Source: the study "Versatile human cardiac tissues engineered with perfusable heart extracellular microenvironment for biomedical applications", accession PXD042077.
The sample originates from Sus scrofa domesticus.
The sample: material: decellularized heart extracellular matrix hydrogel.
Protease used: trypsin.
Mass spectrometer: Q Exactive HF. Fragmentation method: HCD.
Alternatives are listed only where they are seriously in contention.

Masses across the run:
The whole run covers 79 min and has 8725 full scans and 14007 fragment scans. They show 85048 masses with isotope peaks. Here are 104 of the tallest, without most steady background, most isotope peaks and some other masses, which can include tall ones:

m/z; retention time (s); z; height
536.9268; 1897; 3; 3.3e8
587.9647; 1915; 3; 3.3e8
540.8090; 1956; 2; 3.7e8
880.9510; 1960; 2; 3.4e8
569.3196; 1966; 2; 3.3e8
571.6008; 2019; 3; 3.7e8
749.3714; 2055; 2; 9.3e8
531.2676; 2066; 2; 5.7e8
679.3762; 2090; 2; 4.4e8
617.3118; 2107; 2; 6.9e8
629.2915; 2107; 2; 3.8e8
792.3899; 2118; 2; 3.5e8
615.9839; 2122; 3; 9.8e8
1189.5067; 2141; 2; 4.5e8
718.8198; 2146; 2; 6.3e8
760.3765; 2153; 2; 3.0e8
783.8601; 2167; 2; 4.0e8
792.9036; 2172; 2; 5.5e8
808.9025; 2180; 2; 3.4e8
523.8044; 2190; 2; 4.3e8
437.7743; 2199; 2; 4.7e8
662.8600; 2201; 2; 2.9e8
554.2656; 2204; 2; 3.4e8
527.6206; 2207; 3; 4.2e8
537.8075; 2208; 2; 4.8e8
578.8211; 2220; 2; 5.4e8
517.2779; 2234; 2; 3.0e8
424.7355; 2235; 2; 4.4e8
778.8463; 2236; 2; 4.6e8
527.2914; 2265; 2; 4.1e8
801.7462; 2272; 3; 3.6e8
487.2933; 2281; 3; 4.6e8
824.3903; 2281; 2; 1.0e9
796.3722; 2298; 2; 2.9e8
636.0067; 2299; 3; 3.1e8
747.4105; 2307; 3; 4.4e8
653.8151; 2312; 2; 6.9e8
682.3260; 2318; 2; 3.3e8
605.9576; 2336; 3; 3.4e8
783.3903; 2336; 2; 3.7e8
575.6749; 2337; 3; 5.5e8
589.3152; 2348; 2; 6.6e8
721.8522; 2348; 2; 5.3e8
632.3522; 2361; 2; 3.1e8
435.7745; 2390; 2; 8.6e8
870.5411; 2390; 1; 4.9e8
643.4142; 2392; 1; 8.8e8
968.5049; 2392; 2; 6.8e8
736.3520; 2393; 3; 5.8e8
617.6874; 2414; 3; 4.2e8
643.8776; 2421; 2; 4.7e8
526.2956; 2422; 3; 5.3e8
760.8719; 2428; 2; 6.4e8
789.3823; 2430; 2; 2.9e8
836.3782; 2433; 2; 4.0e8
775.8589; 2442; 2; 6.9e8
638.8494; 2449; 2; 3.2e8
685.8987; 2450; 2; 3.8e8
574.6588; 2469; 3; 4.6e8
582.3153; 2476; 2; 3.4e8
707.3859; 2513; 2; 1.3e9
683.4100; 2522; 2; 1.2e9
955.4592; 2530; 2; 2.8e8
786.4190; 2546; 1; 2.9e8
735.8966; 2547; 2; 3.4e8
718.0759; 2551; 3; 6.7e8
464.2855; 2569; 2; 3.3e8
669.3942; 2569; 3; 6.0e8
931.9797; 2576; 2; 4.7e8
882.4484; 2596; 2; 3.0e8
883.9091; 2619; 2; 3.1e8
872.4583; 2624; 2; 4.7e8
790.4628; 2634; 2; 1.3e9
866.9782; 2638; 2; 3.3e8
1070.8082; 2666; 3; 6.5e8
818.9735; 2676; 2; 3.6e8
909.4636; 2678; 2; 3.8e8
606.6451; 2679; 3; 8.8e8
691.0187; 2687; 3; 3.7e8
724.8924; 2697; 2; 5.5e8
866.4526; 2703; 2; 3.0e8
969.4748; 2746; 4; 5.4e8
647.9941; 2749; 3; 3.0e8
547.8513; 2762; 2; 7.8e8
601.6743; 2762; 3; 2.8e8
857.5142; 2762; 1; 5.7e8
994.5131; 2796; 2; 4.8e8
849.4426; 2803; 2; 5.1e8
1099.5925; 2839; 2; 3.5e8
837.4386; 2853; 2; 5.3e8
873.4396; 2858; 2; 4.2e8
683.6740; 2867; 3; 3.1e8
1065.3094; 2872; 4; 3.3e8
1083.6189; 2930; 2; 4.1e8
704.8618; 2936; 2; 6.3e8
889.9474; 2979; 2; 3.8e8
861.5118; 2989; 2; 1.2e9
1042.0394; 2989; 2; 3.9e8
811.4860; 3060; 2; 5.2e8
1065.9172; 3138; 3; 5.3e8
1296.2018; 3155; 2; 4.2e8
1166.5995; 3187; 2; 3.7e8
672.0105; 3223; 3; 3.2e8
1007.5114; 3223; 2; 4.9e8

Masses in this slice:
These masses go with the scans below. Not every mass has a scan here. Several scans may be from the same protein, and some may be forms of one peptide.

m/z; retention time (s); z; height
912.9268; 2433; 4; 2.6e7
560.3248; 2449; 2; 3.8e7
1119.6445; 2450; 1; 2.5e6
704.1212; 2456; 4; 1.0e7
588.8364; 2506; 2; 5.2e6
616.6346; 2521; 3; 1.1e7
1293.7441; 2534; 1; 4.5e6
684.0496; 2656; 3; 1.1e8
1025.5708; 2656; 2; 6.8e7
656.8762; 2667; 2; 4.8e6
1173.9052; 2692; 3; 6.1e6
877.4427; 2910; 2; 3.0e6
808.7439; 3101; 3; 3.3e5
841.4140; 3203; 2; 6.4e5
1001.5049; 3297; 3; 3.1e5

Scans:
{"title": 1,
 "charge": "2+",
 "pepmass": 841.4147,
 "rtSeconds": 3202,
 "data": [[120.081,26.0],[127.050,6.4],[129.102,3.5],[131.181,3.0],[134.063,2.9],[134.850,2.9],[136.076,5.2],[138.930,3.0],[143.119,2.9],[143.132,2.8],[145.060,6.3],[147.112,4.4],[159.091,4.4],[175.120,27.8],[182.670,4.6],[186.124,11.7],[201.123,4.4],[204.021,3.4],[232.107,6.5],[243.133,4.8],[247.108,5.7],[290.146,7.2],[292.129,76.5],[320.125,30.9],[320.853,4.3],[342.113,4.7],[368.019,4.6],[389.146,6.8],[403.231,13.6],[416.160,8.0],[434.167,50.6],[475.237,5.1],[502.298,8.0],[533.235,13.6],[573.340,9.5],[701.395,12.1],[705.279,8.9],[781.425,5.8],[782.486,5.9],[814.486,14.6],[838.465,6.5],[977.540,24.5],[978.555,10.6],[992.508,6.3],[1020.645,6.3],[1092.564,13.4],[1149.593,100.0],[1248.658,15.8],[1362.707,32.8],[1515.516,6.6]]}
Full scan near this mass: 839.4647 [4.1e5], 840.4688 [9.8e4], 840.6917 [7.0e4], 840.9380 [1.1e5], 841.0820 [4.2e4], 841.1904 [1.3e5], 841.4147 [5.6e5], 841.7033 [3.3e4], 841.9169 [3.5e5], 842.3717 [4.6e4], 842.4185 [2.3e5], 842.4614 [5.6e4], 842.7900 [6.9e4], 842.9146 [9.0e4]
Likeliest peptide: unassigned

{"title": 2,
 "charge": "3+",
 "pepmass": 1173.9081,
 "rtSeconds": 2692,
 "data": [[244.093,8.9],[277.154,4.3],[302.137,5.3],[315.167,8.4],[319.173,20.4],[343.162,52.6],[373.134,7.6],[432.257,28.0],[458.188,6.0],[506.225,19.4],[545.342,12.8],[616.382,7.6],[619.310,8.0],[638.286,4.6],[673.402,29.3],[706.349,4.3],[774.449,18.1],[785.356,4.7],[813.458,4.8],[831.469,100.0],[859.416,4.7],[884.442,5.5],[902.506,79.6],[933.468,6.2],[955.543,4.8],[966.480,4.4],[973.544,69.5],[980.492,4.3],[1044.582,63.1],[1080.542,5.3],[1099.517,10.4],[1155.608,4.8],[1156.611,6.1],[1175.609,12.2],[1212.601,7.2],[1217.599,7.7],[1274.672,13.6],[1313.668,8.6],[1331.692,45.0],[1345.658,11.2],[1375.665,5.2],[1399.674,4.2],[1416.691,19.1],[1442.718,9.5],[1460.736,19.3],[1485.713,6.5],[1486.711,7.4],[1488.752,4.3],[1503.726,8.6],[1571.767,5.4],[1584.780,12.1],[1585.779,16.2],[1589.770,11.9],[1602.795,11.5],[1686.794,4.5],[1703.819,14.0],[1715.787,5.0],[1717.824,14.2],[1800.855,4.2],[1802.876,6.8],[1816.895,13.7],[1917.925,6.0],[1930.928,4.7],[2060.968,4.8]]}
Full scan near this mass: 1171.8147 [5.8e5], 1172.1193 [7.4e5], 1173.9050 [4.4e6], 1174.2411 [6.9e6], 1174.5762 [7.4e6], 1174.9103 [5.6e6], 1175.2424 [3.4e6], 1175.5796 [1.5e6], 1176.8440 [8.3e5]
Likeliest peptide: NDLYLSQVFHQASVDVNEEGTEAAAGTGAILSGR
Match probability: 0.99
Not ruled out: -
Source protein: Plasminogen activator inhibitor 2 (SERPINB2, F1SMW7)
Assigned peaks:
831.469: y(9)
902.506: y(10)
973.544: y(11)
1044.582: y(12)
343.162: b(3)
1331.692: y(15)
673.402: y(7)
432.257: y(4)
319.173: y(3)
506.225: b(4)
1460.736: y(16)
1416.691: b(12)
774.449: y(8)
1585.779: b(14)-NH3
1717.824: b(15)
1703.819: y(18)
1816.895: b(16)
1274.672: y(14)
545.342: y(5)
1584.780: b(14)-H2O
1589.770: y(17)
1602.795: b(14)
1345.658: b(11)
1442.718: y(16)-H2O
244.093: NE internal
1503.726: b(13)
315.167: a(3)
619.310: b(5)
1217.599: b(10)
616.382: y(6)
373.134: NEE internal
1486.711: b(13)-NH3
1802.876: y(19)
1485.713: b(13)-H2O
933.468: b(8)
1156.611: y(13)-H2O 13C
458.188: DVNE internal
1917.925: y(20)
1571.767: y(17)-H2O
302.137: SVD internal
1080.542: b(9)
813.458: y(9)-H2O
955.543: y(11)-H2O
1155.608: y(13)-H2O
1930.928: b(17)
859.416: b(15)^2+
1686.794: y(18)-NH3
706.349: b(6)
277.154: LY internal
1399.674: b(12)-NH3

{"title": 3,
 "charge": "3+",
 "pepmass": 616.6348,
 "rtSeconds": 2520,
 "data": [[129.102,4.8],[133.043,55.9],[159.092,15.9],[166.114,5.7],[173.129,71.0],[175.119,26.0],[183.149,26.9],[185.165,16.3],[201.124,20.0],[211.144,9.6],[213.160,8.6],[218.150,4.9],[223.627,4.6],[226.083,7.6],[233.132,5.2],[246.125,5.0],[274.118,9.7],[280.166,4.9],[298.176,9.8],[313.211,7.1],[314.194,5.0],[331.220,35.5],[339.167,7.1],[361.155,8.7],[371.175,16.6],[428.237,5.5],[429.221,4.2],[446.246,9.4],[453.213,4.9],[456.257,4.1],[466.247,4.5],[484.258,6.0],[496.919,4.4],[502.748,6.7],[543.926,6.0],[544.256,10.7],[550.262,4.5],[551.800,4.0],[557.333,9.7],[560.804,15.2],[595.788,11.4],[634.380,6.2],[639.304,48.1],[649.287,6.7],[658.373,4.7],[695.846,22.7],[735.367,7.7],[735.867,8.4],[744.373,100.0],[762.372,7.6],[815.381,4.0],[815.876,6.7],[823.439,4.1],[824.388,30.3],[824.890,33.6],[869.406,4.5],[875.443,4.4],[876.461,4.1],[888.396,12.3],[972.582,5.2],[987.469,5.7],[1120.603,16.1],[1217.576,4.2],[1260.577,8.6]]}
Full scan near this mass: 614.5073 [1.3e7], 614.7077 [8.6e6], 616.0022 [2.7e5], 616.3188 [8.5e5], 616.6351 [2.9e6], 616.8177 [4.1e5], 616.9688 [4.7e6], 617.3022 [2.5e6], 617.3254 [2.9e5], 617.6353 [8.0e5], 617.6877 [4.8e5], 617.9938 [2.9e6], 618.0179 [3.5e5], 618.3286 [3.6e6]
Likeliest peptide: SLC(cam)PISWVSAWDDRR
Match probability: 0.99
Not ruled out: -
Source protein: Cytochrome c oxidase subunit 6B1 (COX6B, A0A4X1TKD2)
Assigned peaks:
744.373: y(12)^2+
173.129: a(2)
133.043: C(cam) immonium
639.304: y(10)^2+
331.220: y(2)
824.890: y(13)^2+ 13C
824.388: y(13)^2+
183.149: PI-CO internal
175.119: y(1)
695.846: y(11)^2+
201.124: b(2)
371.175: LC(cam)P internal
159.092: W immonium
888.396: y(7)-NH3
595.788: y(9)^2+
298.176: PIS internal
274.118: SW internal
211.144: PI internal
446.246: y(3)
361.155: b(3)
1260.577: y(10)-NH3
735.867: y(12)-H2O^2+ 13C
735.367: y(12)-H2O^2+
313.211: y(2)-H2O
502.748: y(8)^2+
815.876: y(13)-NH3^2+
484.258: LC(cam)PI internal
987.469: y(8)-NH3
166.114: y(2)^2+
428.237: y(3)-H2O
314.194: y(2)-NH3
246.125: SW-CO internal
453.213: y(7)^2+
280.166: PIS-H2O internal
223.627: y(3)^2+
429.221: y(3)-NH3
815.381: y(13)-H2O^2+

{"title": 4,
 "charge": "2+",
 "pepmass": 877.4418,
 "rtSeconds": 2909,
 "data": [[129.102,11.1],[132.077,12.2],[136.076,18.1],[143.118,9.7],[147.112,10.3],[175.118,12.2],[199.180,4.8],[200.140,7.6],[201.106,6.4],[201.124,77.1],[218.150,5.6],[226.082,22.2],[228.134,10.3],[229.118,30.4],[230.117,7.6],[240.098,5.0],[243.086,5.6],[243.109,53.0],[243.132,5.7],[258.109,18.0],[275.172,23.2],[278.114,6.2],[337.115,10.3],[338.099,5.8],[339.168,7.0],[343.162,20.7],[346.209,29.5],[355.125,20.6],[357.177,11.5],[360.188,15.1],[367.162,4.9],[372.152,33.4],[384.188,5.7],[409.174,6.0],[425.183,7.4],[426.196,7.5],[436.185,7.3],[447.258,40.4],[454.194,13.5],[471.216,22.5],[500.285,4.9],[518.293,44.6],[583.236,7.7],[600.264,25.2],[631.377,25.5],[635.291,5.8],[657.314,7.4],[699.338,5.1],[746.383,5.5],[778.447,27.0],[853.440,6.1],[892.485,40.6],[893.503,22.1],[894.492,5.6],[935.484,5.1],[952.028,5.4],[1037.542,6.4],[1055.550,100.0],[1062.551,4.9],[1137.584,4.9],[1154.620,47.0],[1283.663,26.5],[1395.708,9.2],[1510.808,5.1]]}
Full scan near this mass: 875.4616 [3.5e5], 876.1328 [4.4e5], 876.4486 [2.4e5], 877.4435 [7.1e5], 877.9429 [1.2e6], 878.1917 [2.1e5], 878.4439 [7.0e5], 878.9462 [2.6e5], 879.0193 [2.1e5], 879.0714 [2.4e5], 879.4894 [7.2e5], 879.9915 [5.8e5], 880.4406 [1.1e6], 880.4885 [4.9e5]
Likeliest peptide: DINQEVYNFLATAGAK
Match probability: 0.99
Not ruled out: -
Source protein: Aconitate hydratase, mitochondrial (ACO2, A0A8D1A563)
Assigned peaks:
1055.550: y(10)
201.124: a(2)
243.109: NQ internal
1154.620: y(11)
518.293: y(6)
892.485: y(9)
447.258: y(5)
372.152: NQE internal
229.118: b(2)
346.209: y(4)
778.447: y(8)
1283.663: y(12)
631.377: y(7)
600.264: b(5)
275.172: y(3)
471.216: b(4)
343.162: b(3)
136.076: Y immonium
258.109: QE internal
454.194: b(4)-NH3
357.177: QEV internal
129.102: y(1)-H2O
228.134: IN internal
147.112: y(1)
583.236: b(5)-NH3
200.140: y(2)-H2O
425.183: YNF internal
339.168: QEV-H2O internal
1037.542: y(10)-H2O
278.114: YN internal
218.150: y(2)
699.338: b(6)
240.098: QE-H2O internal
1137.584: y(11)-NH3
500.285: y(6)-H2O

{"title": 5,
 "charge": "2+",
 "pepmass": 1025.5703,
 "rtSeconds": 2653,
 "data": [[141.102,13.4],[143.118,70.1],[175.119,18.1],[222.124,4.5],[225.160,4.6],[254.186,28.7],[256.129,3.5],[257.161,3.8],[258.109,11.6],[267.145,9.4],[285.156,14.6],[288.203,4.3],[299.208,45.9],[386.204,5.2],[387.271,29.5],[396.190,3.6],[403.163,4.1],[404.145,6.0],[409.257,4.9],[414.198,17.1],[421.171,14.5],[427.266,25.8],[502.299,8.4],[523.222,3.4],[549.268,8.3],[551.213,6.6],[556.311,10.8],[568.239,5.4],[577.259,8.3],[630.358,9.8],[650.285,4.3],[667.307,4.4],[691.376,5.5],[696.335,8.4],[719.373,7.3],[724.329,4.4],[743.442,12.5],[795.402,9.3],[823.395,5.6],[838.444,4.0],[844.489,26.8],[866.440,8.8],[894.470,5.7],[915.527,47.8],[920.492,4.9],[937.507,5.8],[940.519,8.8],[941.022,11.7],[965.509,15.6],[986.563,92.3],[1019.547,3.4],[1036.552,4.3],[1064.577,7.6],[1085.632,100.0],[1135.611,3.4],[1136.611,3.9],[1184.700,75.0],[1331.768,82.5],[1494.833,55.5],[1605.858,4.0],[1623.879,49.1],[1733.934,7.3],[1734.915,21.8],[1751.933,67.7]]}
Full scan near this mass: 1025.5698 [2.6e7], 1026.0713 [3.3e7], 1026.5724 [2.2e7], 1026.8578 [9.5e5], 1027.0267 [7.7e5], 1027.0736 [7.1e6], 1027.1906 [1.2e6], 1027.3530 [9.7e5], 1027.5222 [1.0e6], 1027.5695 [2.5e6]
Likeliest peptide: HLVSSASPSVVLSTKPADVR
Match probability: 0.60
Not ruled out: other - 0.40
Source protein: C2 calcium dependent domain containing 2 (C2CD2, I3L9E6), if the peptide is right
Assigned peaks:
1085.632: y(10)
986.563: y(9)
1184.700: y(11)
175.119: y(1)
965.509: b(10)
866.440: b(9)
1064.577: b(11)
937.507: a(10)
838.444: a(9)
257.161: y(2)-NH3
256.129: ASP internal

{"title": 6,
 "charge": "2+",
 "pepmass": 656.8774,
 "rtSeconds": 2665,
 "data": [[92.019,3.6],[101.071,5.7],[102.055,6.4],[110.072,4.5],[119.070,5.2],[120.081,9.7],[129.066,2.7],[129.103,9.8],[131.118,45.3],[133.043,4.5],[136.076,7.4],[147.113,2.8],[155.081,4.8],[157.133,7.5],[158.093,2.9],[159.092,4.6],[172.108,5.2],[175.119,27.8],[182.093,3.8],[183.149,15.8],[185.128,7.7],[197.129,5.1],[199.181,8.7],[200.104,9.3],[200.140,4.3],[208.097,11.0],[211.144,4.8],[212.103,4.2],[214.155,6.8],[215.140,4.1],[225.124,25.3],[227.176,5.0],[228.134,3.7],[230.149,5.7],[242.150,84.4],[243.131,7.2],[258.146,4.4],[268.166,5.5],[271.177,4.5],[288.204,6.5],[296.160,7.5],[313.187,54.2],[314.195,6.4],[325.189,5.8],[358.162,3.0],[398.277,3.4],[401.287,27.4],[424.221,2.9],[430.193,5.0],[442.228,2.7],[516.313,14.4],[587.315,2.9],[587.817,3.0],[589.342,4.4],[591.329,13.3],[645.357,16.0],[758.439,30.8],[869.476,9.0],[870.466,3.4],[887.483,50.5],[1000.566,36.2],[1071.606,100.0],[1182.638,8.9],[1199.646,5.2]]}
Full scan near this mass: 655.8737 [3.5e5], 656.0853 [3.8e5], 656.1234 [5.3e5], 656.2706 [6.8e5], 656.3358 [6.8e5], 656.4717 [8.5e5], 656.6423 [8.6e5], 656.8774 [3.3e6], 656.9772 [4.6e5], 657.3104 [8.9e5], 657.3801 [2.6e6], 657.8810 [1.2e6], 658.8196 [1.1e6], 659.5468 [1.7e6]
Likeliest peptide: IQAIELEDLLR
Match probability: 0.99
Not ruled out: -
Source protein: Biglycan (Fragments) (BGN, Q9GKQ6)
Assigned peaks:
1071.606: y(9)
242.150: b(2)
313.187: b(3)
887.483: y(7)
1000.566: y(8)
758.439: y(6)
175.119: y(1)
401.287: y(3)
225.124: b(2)-NH3
645.357: y(5)
516.313: y(4)
591.329: y(10)-H2O^2+
200.104: QA internal
869.476: y(7)-H2O
1182.638: y(10)-NH3
199.181: LL-CO internal
185.128: AI internal
157.133: AI-CO internal
296.160: b(3)-NH3
214.155: a(2)
288.204: y(2)
102.055: E immonium
101.071: Q immonium
172.108: QA-CO internal
227.176: LL internal
271.177: y(2)-NH3
358.162: LED internal
158.093: y(1)-NH3
442.228: QAIE internal

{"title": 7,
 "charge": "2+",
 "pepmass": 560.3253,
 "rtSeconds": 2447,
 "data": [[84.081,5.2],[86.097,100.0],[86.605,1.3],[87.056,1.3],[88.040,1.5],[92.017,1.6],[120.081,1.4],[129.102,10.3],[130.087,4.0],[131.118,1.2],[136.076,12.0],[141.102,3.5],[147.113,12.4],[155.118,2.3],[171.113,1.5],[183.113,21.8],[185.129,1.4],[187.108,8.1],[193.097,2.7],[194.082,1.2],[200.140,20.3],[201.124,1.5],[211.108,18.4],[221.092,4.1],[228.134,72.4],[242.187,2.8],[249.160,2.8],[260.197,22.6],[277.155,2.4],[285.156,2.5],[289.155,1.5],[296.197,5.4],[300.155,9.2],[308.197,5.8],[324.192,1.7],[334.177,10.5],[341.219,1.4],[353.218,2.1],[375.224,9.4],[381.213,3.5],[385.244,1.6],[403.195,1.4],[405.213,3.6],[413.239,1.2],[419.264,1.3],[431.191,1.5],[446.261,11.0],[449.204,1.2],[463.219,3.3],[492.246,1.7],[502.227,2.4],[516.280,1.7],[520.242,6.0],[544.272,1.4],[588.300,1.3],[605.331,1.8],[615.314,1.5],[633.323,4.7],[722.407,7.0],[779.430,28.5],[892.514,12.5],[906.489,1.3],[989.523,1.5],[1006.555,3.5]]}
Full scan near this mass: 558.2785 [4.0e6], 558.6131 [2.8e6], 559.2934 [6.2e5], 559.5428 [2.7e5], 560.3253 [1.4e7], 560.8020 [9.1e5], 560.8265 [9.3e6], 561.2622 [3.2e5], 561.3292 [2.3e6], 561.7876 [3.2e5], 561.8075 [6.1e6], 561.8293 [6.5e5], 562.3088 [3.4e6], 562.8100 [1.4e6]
Likeliest peptide: LNIGYLADLK
Match probability: 0.99
Not ruled out: -
Source protein: Plasminogen activator inhibitor 2 (SERPINB2, F1SMW7)
Assigned peaks:
86.097: L/I immonium
228.134: b(2)
779.430: y(7)
260.197: y(2)
200.140: a(2)
211.108: b(2)-NH3
892.514: y(8)
147.113: y(1)
136.076: Y immonium
446.261: y(4)
334.177: IGY internal
129.102: y(1)-H2O
375.224: y(3)
300.155: LAD internal
722.407: y(6)
84.081: K-NH3 immonium
221.092: GY internal
130.087: y(1)-NH3
405.213: GYLA internal
1006.555: y(9)
381.213: b(4)-NH3
463.219: YLAD internal
249.160: YL-CO internal
242.187: y(2)-H2O
193.097: GY-CO internal
285.156: NIG internal
277.155: YL internal
324.192: b(3)-NH3
88.040: D immonium
989.523: y(9)-NH3
171.113: IG internal
185.129: LA internal
544.272: b(5)-NH3
341.219: b(3)
87.056: N immonium
413.239: LADL internal

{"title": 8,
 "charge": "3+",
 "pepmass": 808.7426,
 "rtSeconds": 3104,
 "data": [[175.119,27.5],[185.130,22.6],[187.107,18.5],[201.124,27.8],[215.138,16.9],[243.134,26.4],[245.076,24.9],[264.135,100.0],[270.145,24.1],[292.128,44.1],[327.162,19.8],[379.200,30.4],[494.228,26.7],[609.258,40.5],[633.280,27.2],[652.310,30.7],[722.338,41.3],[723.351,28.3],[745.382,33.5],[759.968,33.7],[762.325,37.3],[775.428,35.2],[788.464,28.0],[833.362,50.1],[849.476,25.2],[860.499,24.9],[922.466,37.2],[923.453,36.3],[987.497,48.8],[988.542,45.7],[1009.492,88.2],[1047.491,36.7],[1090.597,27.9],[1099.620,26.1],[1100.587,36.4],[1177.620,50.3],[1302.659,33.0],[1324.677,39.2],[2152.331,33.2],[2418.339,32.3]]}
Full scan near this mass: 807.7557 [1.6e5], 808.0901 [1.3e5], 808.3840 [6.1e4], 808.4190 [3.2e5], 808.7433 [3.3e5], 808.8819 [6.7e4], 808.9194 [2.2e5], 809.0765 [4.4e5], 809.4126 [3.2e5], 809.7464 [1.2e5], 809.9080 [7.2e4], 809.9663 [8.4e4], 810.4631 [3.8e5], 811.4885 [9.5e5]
Likeliest peptide: DKVSSIDLEIDSLSSLLDDMTK
Match probability: 0.90
Not ruled out: -
Source protein: Zyxin (A0A4X1V078)
Assigned peaks:
1009.492: y(9)
987.497: b(9)
722.338: y(6)
609.258: y(5)
922.466: y(8)
1100.587: b(10)
745.382: b(7)
1302.659: b(12)
379.200: y(3)
494.228: y(4)

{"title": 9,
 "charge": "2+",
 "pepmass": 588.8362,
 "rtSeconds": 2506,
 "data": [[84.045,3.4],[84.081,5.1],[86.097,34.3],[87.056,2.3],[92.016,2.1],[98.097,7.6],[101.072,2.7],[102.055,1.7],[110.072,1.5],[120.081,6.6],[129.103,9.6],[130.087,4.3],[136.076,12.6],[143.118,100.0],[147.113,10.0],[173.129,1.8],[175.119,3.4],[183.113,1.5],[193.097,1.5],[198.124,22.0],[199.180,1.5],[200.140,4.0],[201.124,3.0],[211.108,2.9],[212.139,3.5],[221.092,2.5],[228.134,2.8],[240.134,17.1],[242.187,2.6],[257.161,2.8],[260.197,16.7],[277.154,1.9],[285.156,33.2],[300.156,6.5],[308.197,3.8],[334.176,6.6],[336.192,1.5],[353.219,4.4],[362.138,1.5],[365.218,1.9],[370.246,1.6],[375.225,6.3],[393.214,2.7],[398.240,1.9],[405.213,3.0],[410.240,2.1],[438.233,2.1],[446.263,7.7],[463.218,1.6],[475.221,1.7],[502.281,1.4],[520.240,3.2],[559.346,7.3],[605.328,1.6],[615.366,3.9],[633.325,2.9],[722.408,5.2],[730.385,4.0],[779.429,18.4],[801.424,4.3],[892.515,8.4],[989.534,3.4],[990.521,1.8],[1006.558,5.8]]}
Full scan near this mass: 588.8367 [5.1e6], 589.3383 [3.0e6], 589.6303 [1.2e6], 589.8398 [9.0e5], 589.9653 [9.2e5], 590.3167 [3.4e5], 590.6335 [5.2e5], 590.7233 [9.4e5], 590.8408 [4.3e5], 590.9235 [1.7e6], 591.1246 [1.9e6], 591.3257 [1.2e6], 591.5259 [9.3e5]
Relative to scan 7, this peptide measures about 57.02 Da heavier. Shared peaks include that scan's y(1), y(2), y(3), y(4), y(6), y(7), y(8) and y(9). Moved by the same mass: scan 7's b(2) to 285.156, b(3) to 398.240.
Likeliest peptide: (cam)-LNIGYLADLK
Match probability: 0.85
Not ruled out: other - 0.15
Source protein: Plasminogen activator inhibitor 2 (SERPINB2, F1SMW7)
Assigned peaks:
143.118: a(1)
86.097: L/I immonium
285.156: b(2)
779.429: y(7)
260.197: y(2)
136.076: Y immonium
147.113: y(1)
129.103: y(1)-H2O
892.515: y(8)
446.263: y(4)
559.346: y(5)
334.176: IGY internal
300.156: LAD internal
375.225: y(3)
1006.558: y(9)
722.408: y(6)
84.081: K-NH3 immonium
130.087: y(1)-NH3
200.140: NI-CO internal
989.534: y(9)-NH3
405.213: GYLA internal
228.134: NI internal
257.161: a(2)
242.187: y(2)-H2O
221.092: GY internal
87.056: N immonium
438.233: b(4)-NH3
398.240: b(3)
277.154: YL internal
463.218: YLAD internal
370.246: a(3)
193.097: GY-CO internal

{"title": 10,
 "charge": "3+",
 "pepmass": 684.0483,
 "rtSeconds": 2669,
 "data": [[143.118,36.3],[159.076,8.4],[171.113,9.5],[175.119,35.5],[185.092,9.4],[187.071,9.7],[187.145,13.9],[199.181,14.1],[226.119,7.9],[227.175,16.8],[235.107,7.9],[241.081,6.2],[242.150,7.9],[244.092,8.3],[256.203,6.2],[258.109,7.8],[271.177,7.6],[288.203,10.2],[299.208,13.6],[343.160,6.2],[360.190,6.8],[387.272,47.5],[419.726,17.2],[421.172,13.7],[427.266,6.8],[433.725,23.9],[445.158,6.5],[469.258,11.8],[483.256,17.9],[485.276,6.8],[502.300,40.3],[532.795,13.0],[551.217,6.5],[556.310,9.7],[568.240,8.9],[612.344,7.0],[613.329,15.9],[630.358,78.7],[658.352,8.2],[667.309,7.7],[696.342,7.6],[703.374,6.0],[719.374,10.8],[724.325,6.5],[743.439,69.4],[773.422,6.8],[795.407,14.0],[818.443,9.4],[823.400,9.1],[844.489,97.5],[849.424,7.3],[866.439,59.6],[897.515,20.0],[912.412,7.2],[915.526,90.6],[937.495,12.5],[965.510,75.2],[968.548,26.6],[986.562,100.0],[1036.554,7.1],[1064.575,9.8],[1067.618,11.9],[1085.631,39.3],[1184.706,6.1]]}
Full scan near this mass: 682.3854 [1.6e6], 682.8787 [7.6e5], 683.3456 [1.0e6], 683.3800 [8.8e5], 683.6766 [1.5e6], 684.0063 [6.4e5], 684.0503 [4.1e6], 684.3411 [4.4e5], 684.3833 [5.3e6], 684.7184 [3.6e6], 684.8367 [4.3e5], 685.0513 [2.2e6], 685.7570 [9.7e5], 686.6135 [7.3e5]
Likeliest peptide: HLVSSASPSVVLSTKPADVR
Match probability: 0.60
Not ruled out: other - 0.40
Source protein: C2 calcium dependent domain containing 2 (C2CD2, I3L9E6), if the peptide is right
Assigned peaks:
986.562: y(9)
965.510: b(10)
866.439: b(9)
1085.631: y(10)
175.119: y(1)
968.548: y(9)-H2O
433.725: b(9)^2+
483.256: b(10)^2+
532.795: b(11)^2+
1067.618: y(10)-H2O
1064.575: b(11)
485.276: y(9)-NH3^2+
343.160: SASP internal
1184.706: y(11)

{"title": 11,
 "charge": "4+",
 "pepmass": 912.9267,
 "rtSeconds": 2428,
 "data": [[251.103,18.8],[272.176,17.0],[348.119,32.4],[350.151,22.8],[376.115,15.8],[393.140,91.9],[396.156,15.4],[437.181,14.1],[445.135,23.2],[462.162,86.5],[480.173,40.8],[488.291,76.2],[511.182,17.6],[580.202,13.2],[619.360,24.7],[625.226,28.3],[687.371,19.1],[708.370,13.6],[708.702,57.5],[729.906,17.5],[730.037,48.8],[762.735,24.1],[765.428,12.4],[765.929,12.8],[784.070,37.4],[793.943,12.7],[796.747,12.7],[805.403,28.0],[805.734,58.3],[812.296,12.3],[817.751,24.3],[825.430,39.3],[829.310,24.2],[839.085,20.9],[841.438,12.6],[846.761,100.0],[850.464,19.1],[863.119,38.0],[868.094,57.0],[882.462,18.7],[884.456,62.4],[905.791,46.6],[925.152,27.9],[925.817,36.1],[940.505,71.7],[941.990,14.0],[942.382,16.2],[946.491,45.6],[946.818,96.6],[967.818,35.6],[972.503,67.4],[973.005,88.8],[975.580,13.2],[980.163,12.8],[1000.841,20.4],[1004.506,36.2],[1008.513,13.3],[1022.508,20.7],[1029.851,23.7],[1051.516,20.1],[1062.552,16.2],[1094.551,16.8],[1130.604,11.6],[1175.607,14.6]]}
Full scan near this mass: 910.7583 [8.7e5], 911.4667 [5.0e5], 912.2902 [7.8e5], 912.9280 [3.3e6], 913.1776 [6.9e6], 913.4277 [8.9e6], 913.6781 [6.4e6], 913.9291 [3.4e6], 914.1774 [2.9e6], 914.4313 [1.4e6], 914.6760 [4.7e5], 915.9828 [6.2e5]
Likeliest peptide: unassigned

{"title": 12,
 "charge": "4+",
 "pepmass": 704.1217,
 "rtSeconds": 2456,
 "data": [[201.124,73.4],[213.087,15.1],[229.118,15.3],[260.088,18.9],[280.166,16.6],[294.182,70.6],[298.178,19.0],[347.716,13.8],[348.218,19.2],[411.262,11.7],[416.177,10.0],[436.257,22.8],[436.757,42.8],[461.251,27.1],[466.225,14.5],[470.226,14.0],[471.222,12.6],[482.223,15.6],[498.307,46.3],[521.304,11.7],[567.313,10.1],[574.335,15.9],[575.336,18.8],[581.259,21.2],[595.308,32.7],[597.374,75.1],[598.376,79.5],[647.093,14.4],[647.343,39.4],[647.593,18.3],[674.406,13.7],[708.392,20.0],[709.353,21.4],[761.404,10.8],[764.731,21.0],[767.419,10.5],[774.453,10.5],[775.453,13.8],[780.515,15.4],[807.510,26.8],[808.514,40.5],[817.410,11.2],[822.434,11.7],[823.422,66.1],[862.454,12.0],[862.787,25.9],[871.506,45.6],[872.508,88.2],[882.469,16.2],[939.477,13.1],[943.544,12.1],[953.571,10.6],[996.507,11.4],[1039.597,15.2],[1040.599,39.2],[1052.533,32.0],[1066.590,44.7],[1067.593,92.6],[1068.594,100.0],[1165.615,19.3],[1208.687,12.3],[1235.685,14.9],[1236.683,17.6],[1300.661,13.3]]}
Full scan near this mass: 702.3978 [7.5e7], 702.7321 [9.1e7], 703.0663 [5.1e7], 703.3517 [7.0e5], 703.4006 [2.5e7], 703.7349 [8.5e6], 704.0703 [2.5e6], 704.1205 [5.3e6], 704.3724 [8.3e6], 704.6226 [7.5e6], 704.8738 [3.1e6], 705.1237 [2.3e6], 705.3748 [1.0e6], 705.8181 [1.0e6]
Likeliest peptide: DLPPDTALLDLQNNKITEIKDGDFK
Match probability: 0.99
Not ruled out: -
Source protein: Decorin (DCN, Q9XSD9)
Assigned peaks:
201.124: a(2)
294.182: y(2)
823.422: b(8)
647.343: y(11)^2+
595.308: PPDTAL internal
1052.533: y(9)
862.787: y(23)^3+ 13C
709.353: y(6)
581.259: y(5)
1165.615: y(10)
298.178: a(3)
482.223: PPDTA internal
229.118: b(2)
466.225: y(4)
647.093: y(23)^4+
939.477: y(16)^2+
471.222: DLQN internal
862.454: y(23)^3+
822.434: y(7)
996.507: b(18)^2+
761.404: y(13)^2+
416.177: KDGD internal

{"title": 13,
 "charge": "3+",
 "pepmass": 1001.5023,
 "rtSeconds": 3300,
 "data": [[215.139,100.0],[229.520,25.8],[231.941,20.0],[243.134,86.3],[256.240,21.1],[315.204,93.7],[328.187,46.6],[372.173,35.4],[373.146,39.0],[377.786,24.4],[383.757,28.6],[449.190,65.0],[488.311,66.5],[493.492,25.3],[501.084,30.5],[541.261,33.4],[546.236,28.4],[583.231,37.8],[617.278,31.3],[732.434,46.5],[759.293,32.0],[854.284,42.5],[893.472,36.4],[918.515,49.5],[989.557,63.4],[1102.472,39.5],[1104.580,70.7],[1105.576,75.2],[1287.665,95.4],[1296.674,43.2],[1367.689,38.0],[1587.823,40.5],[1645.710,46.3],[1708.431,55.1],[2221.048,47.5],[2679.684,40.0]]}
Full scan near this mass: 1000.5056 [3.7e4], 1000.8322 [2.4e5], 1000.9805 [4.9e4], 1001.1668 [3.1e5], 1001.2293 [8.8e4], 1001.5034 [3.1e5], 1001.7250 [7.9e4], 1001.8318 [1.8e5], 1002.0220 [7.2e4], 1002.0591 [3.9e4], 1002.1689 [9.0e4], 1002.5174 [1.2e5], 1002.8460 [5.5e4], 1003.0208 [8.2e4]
Likeliest peptide: no reliable match

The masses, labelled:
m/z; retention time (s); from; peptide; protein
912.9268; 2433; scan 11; unknown; -
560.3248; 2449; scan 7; LNIGYLADLK; SERPINB2
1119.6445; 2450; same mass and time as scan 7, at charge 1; LNIGYLADLK; SERPINB2
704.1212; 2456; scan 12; DLPPDTALLDLQNNKITEIKDGDFK; DCN
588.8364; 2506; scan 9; (cam)-LNIGYLADLK; SERPINB2
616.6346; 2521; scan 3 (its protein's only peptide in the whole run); SLC(cam)PISWVSAWDDRR; COX6B (rests on one peptide)
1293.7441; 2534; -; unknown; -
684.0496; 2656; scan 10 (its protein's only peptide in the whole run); HLVSSASPSVVLSTKPADVR (uncertain); C2CD2, if the peptide is right (rests on one peptide)
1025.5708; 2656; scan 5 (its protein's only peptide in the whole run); HLVSSASPSVVLSTKPADVR (uncertain); C2CD2, if the peptide is right (rests on one peptide)
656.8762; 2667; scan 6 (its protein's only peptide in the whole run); IQAIELEDLLR; BGN (rests on one peptide)
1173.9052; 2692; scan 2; NDLYLSQVFHQASVDVNEEGTEAAAGTGAILSGR; SERPINB2
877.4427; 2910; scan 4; DINQEVYNFLATAGAK; ACO2
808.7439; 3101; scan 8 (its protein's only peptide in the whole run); DKVSSIDLEIDSLSSLLDDMTK; Zyxin (A0A4X1V078) (rests on one peptide)
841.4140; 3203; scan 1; unknown; -
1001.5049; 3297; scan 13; unknown; -

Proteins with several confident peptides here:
- Scans 2, 7 and 9: 2 peptides of Plasminogen activator inhibitor 2 (SERPINB2, F1SMW7). These scans cover residues 266-275 and 372-405 of its 440 residues.